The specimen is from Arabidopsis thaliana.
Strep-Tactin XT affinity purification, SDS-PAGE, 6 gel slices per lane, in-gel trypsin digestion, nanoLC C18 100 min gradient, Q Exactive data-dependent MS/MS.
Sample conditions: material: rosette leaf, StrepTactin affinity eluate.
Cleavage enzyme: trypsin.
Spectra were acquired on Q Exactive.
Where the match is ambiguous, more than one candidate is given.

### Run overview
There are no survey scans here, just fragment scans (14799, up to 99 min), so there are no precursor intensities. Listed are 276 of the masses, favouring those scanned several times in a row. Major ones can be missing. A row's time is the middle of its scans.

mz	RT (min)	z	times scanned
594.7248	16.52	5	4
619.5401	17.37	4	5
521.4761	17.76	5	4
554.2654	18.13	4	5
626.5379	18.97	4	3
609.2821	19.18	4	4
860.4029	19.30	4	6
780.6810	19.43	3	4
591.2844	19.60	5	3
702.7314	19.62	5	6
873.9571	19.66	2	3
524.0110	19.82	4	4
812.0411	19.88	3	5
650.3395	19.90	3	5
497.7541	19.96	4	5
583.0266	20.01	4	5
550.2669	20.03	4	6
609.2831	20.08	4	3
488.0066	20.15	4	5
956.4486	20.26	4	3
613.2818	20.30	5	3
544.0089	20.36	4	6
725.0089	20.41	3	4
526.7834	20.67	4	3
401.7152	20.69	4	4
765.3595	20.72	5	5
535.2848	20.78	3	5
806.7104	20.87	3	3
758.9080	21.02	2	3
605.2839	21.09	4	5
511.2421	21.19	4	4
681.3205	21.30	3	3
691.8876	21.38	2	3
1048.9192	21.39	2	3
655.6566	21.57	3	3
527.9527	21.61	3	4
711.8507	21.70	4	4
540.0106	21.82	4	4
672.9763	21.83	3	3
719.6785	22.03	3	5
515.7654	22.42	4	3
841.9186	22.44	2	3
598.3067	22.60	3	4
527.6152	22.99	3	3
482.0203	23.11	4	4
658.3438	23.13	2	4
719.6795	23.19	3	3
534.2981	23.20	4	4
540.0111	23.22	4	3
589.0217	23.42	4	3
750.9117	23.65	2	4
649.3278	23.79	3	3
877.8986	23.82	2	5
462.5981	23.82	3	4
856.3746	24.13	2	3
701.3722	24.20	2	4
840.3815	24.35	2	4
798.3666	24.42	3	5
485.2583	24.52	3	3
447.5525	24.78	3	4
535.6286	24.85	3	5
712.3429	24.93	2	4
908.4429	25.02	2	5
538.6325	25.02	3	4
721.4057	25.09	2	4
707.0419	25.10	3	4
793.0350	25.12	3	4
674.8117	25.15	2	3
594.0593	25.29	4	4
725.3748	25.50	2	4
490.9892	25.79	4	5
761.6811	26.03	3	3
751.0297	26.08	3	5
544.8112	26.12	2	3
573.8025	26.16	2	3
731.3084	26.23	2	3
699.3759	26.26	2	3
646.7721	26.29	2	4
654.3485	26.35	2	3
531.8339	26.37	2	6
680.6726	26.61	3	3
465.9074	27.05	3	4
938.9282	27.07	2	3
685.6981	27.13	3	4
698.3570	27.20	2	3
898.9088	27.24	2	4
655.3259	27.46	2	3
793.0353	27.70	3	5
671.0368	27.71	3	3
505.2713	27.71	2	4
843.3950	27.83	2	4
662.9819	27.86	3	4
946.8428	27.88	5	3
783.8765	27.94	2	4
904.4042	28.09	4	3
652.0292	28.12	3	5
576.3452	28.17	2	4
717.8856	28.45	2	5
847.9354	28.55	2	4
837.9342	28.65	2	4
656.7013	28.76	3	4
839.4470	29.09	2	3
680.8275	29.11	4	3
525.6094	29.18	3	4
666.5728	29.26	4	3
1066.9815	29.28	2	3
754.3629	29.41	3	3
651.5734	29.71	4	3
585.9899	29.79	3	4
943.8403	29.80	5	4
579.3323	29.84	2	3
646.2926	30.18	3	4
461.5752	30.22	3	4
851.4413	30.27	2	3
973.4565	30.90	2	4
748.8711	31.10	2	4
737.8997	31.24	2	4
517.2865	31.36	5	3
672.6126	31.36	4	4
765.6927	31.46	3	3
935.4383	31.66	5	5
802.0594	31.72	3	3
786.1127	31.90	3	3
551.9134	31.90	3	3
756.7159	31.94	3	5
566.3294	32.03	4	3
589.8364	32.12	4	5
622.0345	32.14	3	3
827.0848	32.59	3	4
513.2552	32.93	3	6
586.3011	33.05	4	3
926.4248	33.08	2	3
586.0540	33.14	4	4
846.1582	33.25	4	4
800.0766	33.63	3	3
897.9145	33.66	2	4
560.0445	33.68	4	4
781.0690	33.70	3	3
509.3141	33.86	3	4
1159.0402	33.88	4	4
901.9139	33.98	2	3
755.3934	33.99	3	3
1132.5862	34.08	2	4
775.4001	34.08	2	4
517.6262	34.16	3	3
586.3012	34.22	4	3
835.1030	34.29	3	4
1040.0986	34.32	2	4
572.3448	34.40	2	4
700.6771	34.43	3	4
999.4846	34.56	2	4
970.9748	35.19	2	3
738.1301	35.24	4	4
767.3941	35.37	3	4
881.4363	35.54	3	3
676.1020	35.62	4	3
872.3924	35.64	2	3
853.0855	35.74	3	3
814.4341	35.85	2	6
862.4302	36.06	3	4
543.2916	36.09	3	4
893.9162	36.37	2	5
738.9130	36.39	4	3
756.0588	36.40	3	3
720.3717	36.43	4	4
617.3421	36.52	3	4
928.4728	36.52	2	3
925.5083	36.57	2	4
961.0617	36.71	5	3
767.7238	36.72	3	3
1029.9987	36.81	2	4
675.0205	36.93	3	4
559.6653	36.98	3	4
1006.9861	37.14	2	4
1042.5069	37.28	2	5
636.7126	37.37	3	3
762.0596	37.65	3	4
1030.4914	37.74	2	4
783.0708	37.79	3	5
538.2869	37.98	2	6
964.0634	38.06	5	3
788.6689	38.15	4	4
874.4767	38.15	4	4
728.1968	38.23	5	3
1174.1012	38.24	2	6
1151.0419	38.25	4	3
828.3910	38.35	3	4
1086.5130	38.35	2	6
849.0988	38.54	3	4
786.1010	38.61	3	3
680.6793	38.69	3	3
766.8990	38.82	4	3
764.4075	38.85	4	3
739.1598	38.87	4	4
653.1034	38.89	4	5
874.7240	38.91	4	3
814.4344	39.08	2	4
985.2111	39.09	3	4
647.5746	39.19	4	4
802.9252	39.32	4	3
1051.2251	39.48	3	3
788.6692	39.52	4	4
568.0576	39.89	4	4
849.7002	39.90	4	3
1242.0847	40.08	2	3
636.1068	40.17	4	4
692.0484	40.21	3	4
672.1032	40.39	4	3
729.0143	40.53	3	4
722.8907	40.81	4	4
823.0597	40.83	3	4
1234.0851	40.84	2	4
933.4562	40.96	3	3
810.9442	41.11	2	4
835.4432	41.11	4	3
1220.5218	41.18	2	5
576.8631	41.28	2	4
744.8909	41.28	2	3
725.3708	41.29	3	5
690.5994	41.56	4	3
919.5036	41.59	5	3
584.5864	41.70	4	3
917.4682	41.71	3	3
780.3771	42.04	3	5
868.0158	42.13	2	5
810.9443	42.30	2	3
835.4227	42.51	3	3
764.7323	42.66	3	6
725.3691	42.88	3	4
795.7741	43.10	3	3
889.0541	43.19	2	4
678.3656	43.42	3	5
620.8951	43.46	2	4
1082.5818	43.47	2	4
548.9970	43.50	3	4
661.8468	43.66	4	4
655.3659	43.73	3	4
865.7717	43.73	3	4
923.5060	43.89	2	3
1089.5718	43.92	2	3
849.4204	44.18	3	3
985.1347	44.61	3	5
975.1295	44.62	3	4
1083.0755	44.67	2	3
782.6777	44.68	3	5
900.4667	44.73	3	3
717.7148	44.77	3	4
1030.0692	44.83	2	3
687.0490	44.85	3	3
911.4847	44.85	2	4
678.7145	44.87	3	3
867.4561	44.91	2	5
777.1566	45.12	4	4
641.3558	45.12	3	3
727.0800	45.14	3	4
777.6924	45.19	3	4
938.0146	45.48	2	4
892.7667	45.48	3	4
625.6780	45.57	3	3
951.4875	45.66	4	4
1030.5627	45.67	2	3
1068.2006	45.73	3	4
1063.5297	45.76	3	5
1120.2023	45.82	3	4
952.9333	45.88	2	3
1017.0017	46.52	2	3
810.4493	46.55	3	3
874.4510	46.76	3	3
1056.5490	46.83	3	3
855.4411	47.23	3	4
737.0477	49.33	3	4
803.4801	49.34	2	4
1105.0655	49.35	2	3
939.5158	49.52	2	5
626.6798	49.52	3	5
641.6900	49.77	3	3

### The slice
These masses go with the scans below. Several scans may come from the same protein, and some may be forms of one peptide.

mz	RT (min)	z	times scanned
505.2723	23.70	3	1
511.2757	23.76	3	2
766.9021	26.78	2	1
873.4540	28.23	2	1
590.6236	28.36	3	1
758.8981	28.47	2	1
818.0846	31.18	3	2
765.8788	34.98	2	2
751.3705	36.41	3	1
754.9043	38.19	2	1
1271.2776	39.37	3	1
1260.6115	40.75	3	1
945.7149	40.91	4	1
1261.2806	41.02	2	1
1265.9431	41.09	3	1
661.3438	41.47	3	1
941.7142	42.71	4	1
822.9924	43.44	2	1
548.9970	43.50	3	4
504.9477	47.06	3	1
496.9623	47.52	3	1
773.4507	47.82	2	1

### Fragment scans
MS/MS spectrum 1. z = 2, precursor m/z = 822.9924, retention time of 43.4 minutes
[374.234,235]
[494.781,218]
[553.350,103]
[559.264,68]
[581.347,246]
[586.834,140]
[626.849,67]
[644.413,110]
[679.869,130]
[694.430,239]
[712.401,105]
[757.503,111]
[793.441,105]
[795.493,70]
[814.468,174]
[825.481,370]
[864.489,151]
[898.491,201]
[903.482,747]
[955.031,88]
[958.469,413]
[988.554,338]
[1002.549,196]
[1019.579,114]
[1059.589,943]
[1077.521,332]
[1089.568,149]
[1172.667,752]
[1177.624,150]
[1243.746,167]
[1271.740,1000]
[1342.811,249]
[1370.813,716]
Ion assignments:
374.23  y(3)
712.40  b(6)
825.48  b(7)
988.55  b(8)
494.78  b(8)^2
1059.59  b(9)
1172.67  b(10)
586.83  b(10)^2
1271.74  b(11)
1370.81  b(12)
1243.75  a(11)
1342.81  a(12)
814.47  precursor-NH3^2
Leading candidate: RALEEILYALVVQK
Confidence: firm

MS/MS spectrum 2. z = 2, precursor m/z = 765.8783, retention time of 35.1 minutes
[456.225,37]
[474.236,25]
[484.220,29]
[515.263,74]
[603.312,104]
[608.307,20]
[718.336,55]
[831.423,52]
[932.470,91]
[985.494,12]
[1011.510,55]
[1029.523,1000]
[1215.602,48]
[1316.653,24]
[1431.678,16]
Ion assignments:
603.31  y(5)
718.34  y(6)
831.42  y(7)
932.47  y(8)
1029.52  y(9)
515.26  y(9)^2
1215.60  y(10)
608.31  y(10)^2
1316.65  y(11)
1431.68  y(12)
1011.51  y(9)-H2O
484.22  b(4)-H2O
Leading candidate: VDTWPTLDGELER
Confidence: firm

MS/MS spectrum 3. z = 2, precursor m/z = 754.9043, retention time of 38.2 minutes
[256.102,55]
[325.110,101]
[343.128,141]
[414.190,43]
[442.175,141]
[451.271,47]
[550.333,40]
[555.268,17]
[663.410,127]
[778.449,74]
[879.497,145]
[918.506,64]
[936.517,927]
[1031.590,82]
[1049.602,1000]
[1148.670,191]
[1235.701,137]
Ion assignments:
451.27  y(3)
550.33  y(4)
778.45  y(6)
879.50  y(7)
936.52  y(8)
1049.60  y(9)
1148.67  y(10)
1235.70  y(11)
918.51  y(8)-H2O
1031.59  y(9)-H2O
343.13  b(4)-H2O
Leading candidate: DASSVLGTDIVLYR
Confidence: firm

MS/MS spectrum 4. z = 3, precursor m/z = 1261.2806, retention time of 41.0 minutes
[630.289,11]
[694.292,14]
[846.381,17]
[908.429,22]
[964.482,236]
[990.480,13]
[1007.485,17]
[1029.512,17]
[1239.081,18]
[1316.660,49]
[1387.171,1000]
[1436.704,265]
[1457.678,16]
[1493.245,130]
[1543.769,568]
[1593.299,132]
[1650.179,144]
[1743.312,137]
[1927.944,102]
Ion assignments:
1029.51  y(9)
1316.66  y(11)
1927.94  y(17)
964.48  y(17)^2
1387.17  y(26)^2
1436.70  y(27)^2
1493.25  y(28)^2
1543.77  y(29)^2
1593.30  y(30)^2
694.29  b(6)
908.43  b(8)
1007.49  b(9)
630.29  b(6)-CH4SO
Leading candidate: FM[Oxidation]DANVTLVPSITSSSADPSGRVDTWPTLDGELER at M+2
Confidence: tentative

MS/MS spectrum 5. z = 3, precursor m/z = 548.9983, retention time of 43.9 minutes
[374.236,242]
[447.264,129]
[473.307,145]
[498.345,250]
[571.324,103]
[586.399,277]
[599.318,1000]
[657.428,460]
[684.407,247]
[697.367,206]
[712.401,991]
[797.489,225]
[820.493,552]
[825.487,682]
The same neutral mass as scan 1, at another charge and at about the same time. Recurring here: scan 1's b(6), b(7) and y(3).
Ion assignments:
374.24  y(3)
473.31  y(4)
586.40  y(5)
657.43  y(6)
820.49  y(7)
599.32  b(5)
712.40  b(6)
825.49  b(7)
571.32  a(5)
684.41  a(6)
797.49  a(7)
447.26  YALV internal
Leading candidate: RALEEILYALVVQK
Confidence: firm

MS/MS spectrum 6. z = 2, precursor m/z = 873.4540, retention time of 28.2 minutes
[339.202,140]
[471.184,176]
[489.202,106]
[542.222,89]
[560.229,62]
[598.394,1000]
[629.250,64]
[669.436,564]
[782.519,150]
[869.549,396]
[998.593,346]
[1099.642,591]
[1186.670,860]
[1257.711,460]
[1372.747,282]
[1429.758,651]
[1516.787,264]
Ion assignments:
598.39  y(5)
669.44  y(6)
782.52  y(7)
869.55  y(8)
998.59  y(9)
1099.64  y(10)
1186.67  y(11)
1257.71  y(12)
1372.75  y(13)
1429.76  y(14)
1516.79  y(15)
489.20  b(6)
560.23  b(7)
471.18  b(6)-H2O
542.22  b(7)-H2O
629.25  b(8)-H2O
339.20  PLQ internal
Leading candidate: ASASGDASTESIAPLQLK
Confidence: firm

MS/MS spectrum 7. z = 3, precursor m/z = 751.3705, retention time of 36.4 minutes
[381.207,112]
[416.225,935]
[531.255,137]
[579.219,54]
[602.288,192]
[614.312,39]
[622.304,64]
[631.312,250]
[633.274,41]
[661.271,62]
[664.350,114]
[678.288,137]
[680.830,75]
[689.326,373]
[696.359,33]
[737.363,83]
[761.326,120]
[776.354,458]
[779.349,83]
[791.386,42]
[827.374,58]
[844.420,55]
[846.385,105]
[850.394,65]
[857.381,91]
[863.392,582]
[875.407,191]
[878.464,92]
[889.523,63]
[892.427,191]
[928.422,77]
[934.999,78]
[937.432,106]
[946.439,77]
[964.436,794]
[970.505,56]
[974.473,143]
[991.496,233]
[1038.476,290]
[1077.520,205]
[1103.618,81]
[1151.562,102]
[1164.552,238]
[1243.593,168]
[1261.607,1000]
Ion assignments:
416.23  y(4)
531.26  y(5)
602.29  y(6)
689.33  y(7)
776.35  y(8)
863.39  y(9)
964.44  y(10)
1077.52  y(11)
1164.55  y(12)
1261.61  y(13)
631.31  y(13)^2
680.83  y(14)^2
579.22  b(5)
678.29  b(6)
779.35  b(7)
892.43  b(8)
991.50  b(9)
946.44  y(10)-H2O
1243.59  y(13)-H2O
622.30  y(13)-H2O^2
661.27  b(6)-NH3
761.33  b(7)-H2O
875.41  b(8)-NH3
974.47  b(9)-NH3
Leading candidate: FMDANVTLVPSITSSSADPSGR
Confidence: firm

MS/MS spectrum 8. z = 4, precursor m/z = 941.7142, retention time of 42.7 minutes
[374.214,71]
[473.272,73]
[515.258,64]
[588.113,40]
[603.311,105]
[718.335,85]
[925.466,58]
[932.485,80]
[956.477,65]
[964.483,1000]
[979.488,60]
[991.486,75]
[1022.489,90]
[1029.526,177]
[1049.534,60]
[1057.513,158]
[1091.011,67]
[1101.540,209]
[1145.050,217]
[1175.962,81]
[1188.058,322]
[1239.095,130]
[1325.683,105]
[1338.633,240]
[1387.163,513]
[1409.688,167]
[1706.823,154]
Against scan 2, this peptide measures about 2233.09 Da heavier. The peaks in common include that scan's y(5), y(6), y(8), y(9) and y(9)^2.
Ion assignments:
603.31  y(5)
718.34  y(6)
932.49  y(8)
1029.53  y(9)
515.26  y(9)^2
964.48  y(17)^2
1057.51  y(19)^2
1188.06  y(22)^2
1338.63  y(25)^2
1387.16  y(26)^2
991.49  b(9)
Leading candidate: FMDANVTLVPSITSSSADPSGRVDTWPTLDGELER
Confidence: good

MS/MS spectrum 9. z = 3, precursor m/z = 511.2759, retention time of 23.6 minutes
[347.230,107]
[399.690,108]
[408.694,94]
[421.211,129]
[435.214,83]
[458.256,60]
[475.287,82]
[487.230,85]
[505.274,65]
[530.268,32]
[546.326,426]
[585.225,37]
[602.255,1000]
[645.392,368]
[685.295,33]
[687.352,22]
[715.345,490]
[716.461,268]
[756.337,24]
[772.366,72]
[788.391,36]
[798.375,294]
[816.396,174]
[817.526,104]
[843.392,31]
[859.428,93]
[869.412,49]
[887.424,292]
Ion assignments:
347.23  y(3)
475.29  y(4)
546.33  y(5)
645.39  y(6)
487.23  b(4)
602.26  b(5)
715.35  b(6)
816.40  b(7)
408.69  b(7)^2
887.42  b(8)
458.26  y(4)-NH3
585.23  b(5)-NH3
798.38  b(7)-H2O
399.69  b(7)-H2O^2
869.41  b(8)-H2O
435.21  b(8)-H2O^2
788.39  a(7)
859.43  a(8)
505.27  precursor-H2O^3
Leading candidate: NRTDDLTAVAQISK
Confidence: firm

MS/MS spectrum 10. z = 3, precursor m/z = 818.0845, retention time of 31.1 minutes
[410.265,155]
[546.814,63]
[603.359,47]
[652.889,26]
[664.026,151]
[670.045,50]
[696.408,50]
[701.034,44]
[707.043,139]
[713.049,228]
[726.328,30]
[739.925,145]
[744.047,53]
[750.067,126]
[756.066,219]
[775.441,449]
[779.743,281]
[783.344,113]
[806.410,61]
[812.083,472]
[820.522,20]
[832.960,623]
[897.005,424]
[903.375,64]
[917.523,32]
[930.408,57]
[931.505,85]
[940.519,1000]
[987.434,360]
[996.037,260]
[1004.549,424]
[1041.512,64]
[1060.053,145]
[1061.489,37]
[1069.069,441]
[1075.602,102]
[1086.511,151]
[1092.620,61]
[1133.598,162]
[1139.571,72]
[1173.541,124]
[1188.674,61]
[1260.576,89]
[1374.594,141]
Ion assignments:
410.27  y(6)^2
1092.62  y(9)
546.81  y(9)^2
603.36  y(10)^2
652.89  y(11)^2
696.41  y(12)^2
739.93  y(13)^2
775.44  y(14)^2
832.96  y(15)^2
897.01  y(16)^2
940.52  y(17)^2
1004.55  y(18)^2
1069.07  y(19)^2
713.05  y(19)^3
1133.60  y(20)^2
756.07  y(20)^3
779.74  y(21)^3
903.38  b(8)
1139.57  b(21)^2
917.52  y(7)-NH3
1075.60  y(9)-NH3
1188.67  y(10)-NH3
931.51  y(17)-H2O^2
996.04  y(18)-NH3^2
812.08  precursor-H2O^3
Leading candidate: DAEEQSKDASSVLGTDIVLYRR
Confidence: firm

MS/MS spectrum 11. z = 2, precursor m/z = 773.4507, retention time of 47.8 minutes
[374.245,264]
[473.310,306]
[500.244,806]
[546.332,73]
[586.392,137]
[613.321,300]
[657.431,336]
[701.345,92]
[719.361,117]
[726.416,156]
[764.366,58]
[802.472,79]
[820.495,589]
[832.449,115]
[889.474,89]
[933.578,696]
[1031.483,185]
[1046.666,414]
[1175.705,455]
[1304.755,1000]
Relative to scan 5, the neutral mass is about 99.09 Da lighter. Recurring here: that scan's y(3), y(4), y(5), y(6) and y(7). Moved by the same mass: that scan's b(5) to 500.24 (b(4) here), b(6) to 613.32 (b(5) here), b(7) to 726.42 (b(6) here).
Ion assignments:
374.25  y(3)
473.31  y(4)
586.39  y(5)
657.43  y(6)
820.50  y(7)
933.58  y(8)
1046.67  y(9)
1175.71  y(10)
1304.76  y(11)
500.24  b(4)
613.32  b(5)
726.42  b(6)
889.47  b(7)
Leading candidate: [Carbamidomethyl]-ALEEILYALVVQK
Confidence: fair

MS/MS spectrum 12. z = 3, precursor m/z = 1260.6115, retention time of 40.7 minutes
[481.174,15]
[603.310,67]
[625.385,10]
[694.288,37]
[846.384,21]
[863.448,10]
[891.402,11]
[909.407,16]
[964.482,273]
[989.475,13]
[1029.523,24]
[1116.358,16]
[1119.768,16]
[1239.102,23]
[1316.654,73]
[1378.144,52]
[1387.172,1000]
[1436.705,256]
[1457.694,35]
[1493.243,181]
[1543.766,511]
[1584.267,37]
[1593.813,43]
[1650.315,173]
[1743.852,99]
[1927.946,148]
Relative to scan 8, the neutral mass is about 15.98 Da heavier. Shared peaks include that scan's y(5), y(9), y(17)^2 and y(26)^2.
Ion assignments:
603.31  y(5)
1029.52  y(9)
1316.65  y(11)
1743.85  y(15)
1927.95  y(17)
964.48  y(17)^2
1387.17  y(26)^2
1436.71  y(27)^2
1493.24  y(28)^2
1543.77  y(29)^2
1650.32  y(31)^2
481.17  b(4)
694.29  b(6)
1378.14  y(26)-H2O^2
891.40  b(8)-NH3
989.48  b(9)-H2O
Leading candidate: FM[Oxidation]DANVTLVPSITSSSADPSGRVDTWPTLDGELER
Confidence: good

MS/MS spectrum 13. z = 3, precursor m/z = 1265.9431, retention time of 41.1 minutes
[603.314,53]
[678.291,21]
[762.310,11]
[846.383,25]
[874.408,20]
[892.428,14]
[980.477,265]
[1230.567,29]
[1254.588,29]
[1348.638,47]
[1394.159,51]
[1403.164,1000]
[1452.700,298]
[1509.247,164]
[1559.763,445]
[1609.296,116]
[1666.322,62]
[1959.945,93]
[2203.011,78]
Ion assignments:
603.31  y(5)
1348.64  y(11)
1959.95  y(17)
980.48  y(17)^2
1254.59  y(23)^2
1403.16  y(26)^2
1452.70  y(27)^2
1509.25  y(28)^2
1559.76  y(29)^2
1609.30  y(30)^2
1666.32  y(31)^2
678.29  b(6)
892.43  b(8)
1230.57  y(10)-NH3
1394.16  y(26)-H2O^2
762.31  b(7)-NH3
874.41  b(8)-H2O
Leading candidate: FMDANVTLVPSITSSSADPSGRVDTW[Dioxidation]PTLDGELER
Confidence: speculative

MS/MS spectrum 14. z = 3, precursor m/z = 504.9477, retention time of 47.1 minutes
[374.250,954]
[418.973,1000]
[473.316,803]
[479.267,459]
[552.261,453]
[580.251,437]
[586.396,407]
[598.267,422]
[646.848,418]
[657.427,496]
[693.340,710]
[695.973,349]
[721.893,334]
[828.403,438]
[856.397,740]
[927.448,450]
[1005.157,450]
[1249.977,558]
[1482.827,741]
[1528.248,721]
Ion assignments:
473.32  y(4)
586.40  y(5)
657.43  y(6)
580.25  b(5)
693.34  b(6)
856.40  b(7)
927.45  b(8)
552.26  a(5)
828.40  a(7)
Leading candidate: ALEEILYALVVQK, carrying an aluminium ion in place of three protons (+23.958 Da) at an undetermined site
Confidence: tentative

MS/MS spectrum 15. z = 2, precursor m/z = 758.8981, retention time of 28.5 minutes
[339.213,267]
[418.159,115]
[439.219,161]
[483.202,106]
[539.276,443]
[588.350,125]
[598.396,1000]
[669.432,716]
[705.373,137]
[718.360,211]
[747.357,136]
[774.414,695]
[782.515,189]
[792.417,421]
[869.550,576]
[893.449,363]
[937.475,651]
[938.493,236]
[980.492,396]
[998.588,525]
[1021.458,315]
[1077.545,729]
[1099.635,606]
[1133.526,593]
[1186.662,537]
Relative to scan 6, this peptide measures about 229.11 Da lighter. Recurring here: that scan's y(5), y(6), y(7), y(8), y(9), y(10) and y(11).
Ion assignments:
598.40  y(5)
669.43  y(6)
782.52  y(7)
869.55  y(8)
998.59  y(9)
1099.64  y(10)
1186.66  y(11)
418.16  b(5)
Leading candidate: SGDASTESIAPLQLK
Confidence: firm

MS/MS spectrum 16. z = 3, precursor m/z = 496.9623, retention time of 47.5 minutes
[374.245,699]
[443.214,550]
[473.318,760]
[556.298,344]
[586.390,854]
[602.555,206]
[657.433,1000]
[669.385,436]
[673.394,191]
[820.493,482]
Compared with scan 5, the neutral mass is about 156.11 Da lighter. The peaks in common include that scan's y(3), y(4), y(5), y(6) and y(7). Moved by the same mass: that scan's b(5) to 443.21 (b(4) here), b(6) to 556.30 (b(5) here), b(7) to 669.39 (b(6) here).
Ion assignments:
374.25  y(3)
473.32  y(4)
586.39  y(5)
657.43  y(6)
820.49  y(7)
443.21  b(4)
556.30  b(5)
669.39  b(6)
Leading candidate: ALEEILYALVVQK
Confidence: firm

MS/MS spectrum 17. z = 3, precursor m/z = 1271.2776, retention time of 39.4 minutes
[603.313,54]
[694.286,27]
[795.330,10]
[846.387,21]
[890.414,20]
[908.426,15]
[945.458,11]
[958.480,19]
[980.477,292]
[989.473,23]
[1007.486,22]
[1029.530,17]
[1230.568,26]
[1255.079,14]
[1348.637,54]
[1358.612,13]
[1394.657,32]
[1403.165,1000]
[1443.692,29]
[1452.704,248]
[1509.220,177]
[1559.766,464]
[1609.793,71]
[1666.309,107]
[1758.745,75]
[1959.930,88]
Ion assignments:
603.31  y(5)
1029.53  y(9)
1348.64  y(11)
1959.93  y(17)
980.48  y(17)^2
1403.17  y(26)^2
1452.70  y(27)^2
1509.22  y(28)^2
1559.77  y(29)^2
1666.31  y(31)^2
694.29  b(6)
795.33  b(7)
908.43  b(8)
1007.49  b(9)
1230.57  y(10)-NH3
1394.66  y(26)-NH3^2
1443.69  y(27)-H2O^2
890.41  b(8)-H2O
989.47  b(9)-H2O
Leading candidate: FM[Oxidation]DANVTLVPSITSSSADPSGRVDTW[Dioxidation]PTLDGELER
Confidence: tentative

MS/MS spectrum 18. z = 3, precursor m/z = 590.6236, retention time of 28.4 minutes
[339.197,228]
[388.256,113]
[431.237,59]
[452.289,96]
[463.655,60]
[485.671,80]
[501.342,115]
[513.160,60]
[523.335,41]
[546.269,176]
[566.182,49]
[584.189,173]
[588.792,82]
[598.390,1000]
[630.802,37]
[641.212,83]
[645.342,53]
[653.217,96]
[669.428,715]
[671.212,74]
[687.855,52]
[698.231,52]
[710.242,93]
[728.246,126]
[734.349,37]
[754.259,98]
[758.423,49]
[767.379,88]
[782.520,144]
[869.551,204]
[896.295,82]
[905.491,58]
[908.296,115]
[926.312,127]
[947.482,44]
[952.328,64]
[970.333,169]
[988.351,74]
Relative to scan 6, this peptide measures about 23.96 Da heavier. The peaks in common include that scan's y(5), y(6), y(7) and y(8). Moved by the same mass: scan 6's b(6) to 513.16, b(7) to 584.19.
Ion assignments:
388.26  y(3)
501.34  y(4)
598.39  y(5)
669.43  y(6)
782.52  y(7)
869.55  y(8)
513.16  b(6)
584.19  b(7)
671.21  b(8)
988.35  b(11)
566.18  b(7)-H2O
653.22  b(8)-H2O
754.26  b(9)-H2O
970.33  b(11)-H2O
452.29  PLQL internal
Leading candidate: ASASGDASTESIAPLQLK + an aluminium ion in place of three protons (+23.958 Da) (site open)
Confidence: good

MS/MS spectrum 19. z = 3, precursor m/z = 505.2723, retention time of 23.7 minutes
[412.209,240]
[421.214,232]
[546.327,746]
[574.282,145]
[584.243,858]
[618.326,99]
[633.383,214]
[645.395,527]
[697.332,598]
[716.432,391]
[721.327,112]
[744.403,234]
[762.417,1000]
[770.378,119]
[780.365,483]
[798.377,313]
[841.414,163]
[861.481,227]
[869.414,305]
Ion assignments:
546.33  y(5)
645.40  y(6)
716.43  y(7)
584.24  b(5)
697.33  b(6)
798.38  b(7)
869.41  b(8)
780.37  b(7)-H2O
770.38  a(7)
841.41  a(8)
Leading candidate: NRTD[Dehydrated]DLTAVAQISK
Confidence: speculative
Not ruled out: NRTDD[Dehydrated]LTAVAQISK (speculative); NRT[Dehydrated]DDLTAVAQISK (speculative)
Same sequence; the site is what is uncertain.

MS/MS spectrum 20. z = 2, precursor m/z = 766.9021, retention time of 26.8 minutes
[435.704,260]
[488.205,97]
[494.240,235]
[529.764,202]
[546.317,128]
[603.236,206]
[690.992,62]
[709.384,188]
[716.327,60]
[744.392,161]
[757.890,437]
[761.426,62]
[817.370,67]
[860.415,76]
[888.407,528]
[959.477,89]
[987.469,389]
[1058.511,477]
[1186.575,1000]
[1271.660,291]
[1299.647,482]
Against scan 9, the neutral mass is about 0.98 Da heavier. Recurring here: scan 9's y(5). Moved by the same mass: scan 9's b(4) to 488.21, b(5) to 603.24, b(6) to 716.33, b(7) to 817.37, b(8) to 888.41.
Ion assignments:
546.32  y(5)
709.38  y(13)^2
488.21  b(4)
603.24  b(5)
716.33  b(6)
817.37  b(7)
888.41  b(8)
987.47  b(9)
494.24  b(9)^2
1058.51  b(10)
529.76  b(10)^2
1186.58  b(11)
1299.65  b(12)
435.70  b(8)-H2O^2
860.42  a(8)
959.48  a(9)
1271.66  a(12)
757.89  precursor-H2O^2
Leading candidate: N[Deamidated]RTDDLTAVAQISK
Confidence: firm

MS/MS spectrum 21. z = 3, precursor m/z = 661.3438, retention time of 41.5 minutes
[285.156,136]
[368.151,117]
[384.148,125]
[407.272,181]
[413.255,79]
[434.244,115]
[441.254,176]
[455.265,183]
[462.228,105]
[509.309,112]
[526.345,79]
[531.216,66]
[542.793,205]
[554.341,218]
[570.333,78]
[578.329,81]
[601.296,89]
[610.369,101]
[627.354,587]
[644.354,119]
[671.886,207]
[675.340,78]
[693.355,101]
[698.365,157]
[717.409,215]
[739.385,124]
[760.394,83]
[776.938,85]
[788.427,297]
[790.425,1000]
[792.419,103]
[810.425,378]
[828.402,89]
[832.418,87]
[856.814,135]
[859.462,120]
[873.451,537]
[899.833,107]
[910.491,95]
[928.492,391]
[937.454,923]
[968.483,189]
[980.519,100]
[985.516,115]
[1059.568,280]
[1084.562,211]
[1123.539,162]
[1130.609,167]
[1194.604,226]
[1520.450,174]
Ion assignments:
407.27  y(3)
570.33  y(4)
627.35  y(5)
790.43  y(6)
937.45  y(7)
1123.54  y(9)
1194.60  y(10)
828.40  y(14)^2
455.27  b(5)
554.34  b(6)
717.41  b(7)
788.43  b(8)
859.46  b(9)
873.45  y(7)-CH4SO
928.49  b(10)-H2O
285.16  VGQ internal
Leading candidate: LGVGQVYAASVM[Oxidation]YGYFLK
Confidence: firm

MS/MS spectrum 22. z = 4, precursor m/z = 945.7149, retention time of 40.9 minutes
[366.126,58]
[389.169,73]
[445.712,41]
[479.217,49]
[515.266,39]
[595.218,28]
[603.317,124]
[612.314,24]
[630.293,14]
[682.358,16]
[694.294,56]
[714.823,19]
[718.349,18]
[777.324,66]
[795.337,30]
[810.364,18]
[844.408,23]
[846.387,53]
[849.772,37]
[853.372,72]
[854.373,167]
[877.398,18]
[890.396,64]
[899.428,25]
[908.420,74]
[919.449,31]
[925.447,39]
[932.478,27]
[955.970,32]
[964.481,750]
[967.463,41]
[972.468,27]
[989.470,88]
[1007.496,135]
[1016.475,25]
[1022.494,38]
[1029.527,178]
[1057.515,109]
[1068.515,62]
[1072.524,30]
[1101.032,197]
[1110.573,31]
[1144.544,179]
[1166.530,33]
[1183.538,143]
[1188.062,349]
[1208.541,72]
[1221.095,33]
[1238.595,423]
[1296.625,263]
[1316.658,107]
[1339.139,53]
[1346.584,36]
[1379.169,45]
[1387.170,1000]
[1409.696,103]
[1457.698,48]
Same neutral mass as scan 12, in a different charge state and at about the same time. The peaks in common include scan 12's b(6), y(5), y(9), y(11), y(17)^2 and y(26)^2.
Ion assignments:
603.32  y(5)
718.35  y(6)
932.48  y(8)
1029.53  y(9)
515.27  y(9)^2
1316.66  y(11)
964.48  y(17)^2
1057.52  y(19)^2
1101.03  y(20)^2
1144.54  y(21)^2
1188.06  y(22)^2
1238.60  y(23)^2
1387.17  y(26)^2
595.22  b(5)
694.29  b(6)
795.34  b(7)
908.42  b(8)
1007.50  b(9)
955.97  y(17)-NH3^2
630.29  b(6)-CH4SO
777.32  b(7)-H2O
890.40  b(8)-H2O
989.47  b(9)-H2O
612.31  PSGRVD internal
Leading candidate: FM[Oxidation]DANVTLVPSITSSSADPSGRVDTWPTLDGELER
Confidence: good

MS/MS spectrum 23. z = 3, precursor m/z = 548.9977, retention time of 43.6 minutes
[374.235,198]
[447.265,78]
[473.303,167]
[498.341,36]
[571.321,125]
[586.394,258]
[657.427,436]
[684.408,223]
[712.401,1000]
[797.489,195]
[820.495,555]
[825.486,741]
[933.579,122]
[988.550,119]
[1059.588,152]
The same neutral mass as scan 1, in a different charge state and at about the same time. The peaks in common include that scan's b(6), b(7), b(8) and b(9).
Ion assignments:
586.39  y(5)
657.43  y(6)
820.50  y(7)
933.58  y(8)
712.40  b(6)
825.49  b(7)
988.55  b(8)
1059.59  b(9)
684.41  a(6)
797.49  a(7)
447.27  YALV internal
Leading candidate: RALEEILYALVVQK
Confidence: good

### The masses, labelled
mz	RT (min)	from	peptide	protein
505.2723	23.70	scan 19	NRTD[Dehydrated]DLTAVAQISK (only a guess)	Alanine-tRNA ligase, putative (DUF760) (Q9LP80), if the peptide is right
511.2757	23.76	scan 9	NRTDDLTAVAQISK	Alanine-tRNA ligase, putative (DUF760) (Q9LP80)
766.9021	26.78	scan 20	N[Deamidated]RTDDLTAVAQISK	Alanine-tRNA ligase, putative (DUF760) (Q9LP80)
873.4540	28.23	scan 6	ASASGDASTESIAPLQLK	Alanine-tRNA ligase, putative (DUF760) (Q9LP80)
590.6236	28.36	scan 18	ASASGDASTESIAPLQLK, carrying an aluminium ion in place of three protons (+23.958 Da) at an undetermined site	Alanine-tRNA ligase, putative (DUF760) (Q9LP80)
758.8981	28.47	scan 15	SGDASTESIAPLQLK	Alanine-tRNA ligase, putative (DUF760) (Q9LP80)
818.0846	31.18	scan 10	DAEEQSKDASSVLGTDIVLYRR	Alanine-tRNA ligase, putative (DUF760) (Q9LP80)
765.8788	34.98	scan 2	VDTWPTLDGELER	Alanine-tRNA ligase, putative (DUF760) (Q9LP80)
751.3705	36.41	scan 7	FMDANVTLVPSITSSSADPSGR	Alanine-tRNA ligase, putative (DUF760) (Q9LP80)
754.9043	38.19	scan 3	DASSVLGTDIVLYR	Alanine-tRNA ligase, putative (DUF760) (Q9LP80)
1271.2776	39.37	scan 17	FM[Oxidation]DANVTLVPSITSSSADPSGRVDTW[Dioxidation]PTLDGELER (only a guess)	Alanine-tRNA ligase, putative (DUF760) (Q9LP80), if the peptide is right
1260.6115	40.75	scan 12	FM[Oxidation]DANVTLVPSITSSSADPSGRVDTWPTLDGELER	Alanine-tRNA ligase, putative (DUF760) (Q9LP80)
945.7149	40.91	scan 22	FM[Oxidation]DANVTLVPSITSSSADPSGRVDTWPTLDGELER	Alanine-tRNA ligase, putative (DUF760) (Q9LP80)
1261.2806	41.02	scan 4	FM[Oxidation]DANVTLVPSITSSSADPSGRVDTWPTLDGELER at M+2 (uncertain)	Alanine-tRNA ligase, putative (DUF760) (Q9LP80), if the peptide is right
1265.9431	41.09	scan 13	FMDANVTLVPSITSSSADPSGRVDTW[Dioxidation]PTLDGELER (only a guess)	Alanine-tRNA ligase, putative (DUF760) (Q9LP80), if the peptide is right
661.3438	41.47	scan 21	LGVGQVYAASVM[Oxidation]YGYFLK	Alanine-tRNA ligase, putative (DUF760) (Q9LP80)
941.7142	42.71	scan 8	FMDANVTLVPSITSSSADPSGRVDTWPTLDGELER	Alanine-tRNA ligase, putative (DUF760) (Q9LP80)
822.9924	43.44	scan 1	RALEEILYALVVQK	Alanine-tRNA ligase, putative (DUF760) (Q9LP80)
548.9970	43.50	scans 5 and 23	RALEEILYALVVQK	Alanine-tRNA ligase, putative (DUF760) (Q9LP80)
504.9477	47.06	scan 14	ALEEILYALVVQK and an aluminium ion in place of three protons (+23.958 Da), position not fixed by the fragments (only a guess)	Alanine-tRNA ligase, putative (DUF760) (Q9LP80), if the peptide is right
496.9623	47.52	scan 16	ALEEILYALVVQK	Alanine-tRNA ligase, putative (DUF760) (Q9LP80)
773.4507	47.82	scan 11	[Carbamidomethyl]-ALEEILYALVVQK (uncertain)	Alanine-tRNA ligase, putative (DUF760) (Q9LP80), if the peptide is right

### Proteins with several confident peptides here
- Scans 1, 2, 3, 5, 6, 7, 8, 9, 10, 12, 15, 16, 18, 20, 21, 22 and 23: 11 peptides of Alanine-tRNA ligase, putative (DUF760) (At1g48450, Q9LP80). These scans cover residues 72-89, 123-144, 155-203 and 223-254 of its 423 residues. Scans 4, 11, 13, 14, 17 and 19 may belong here too.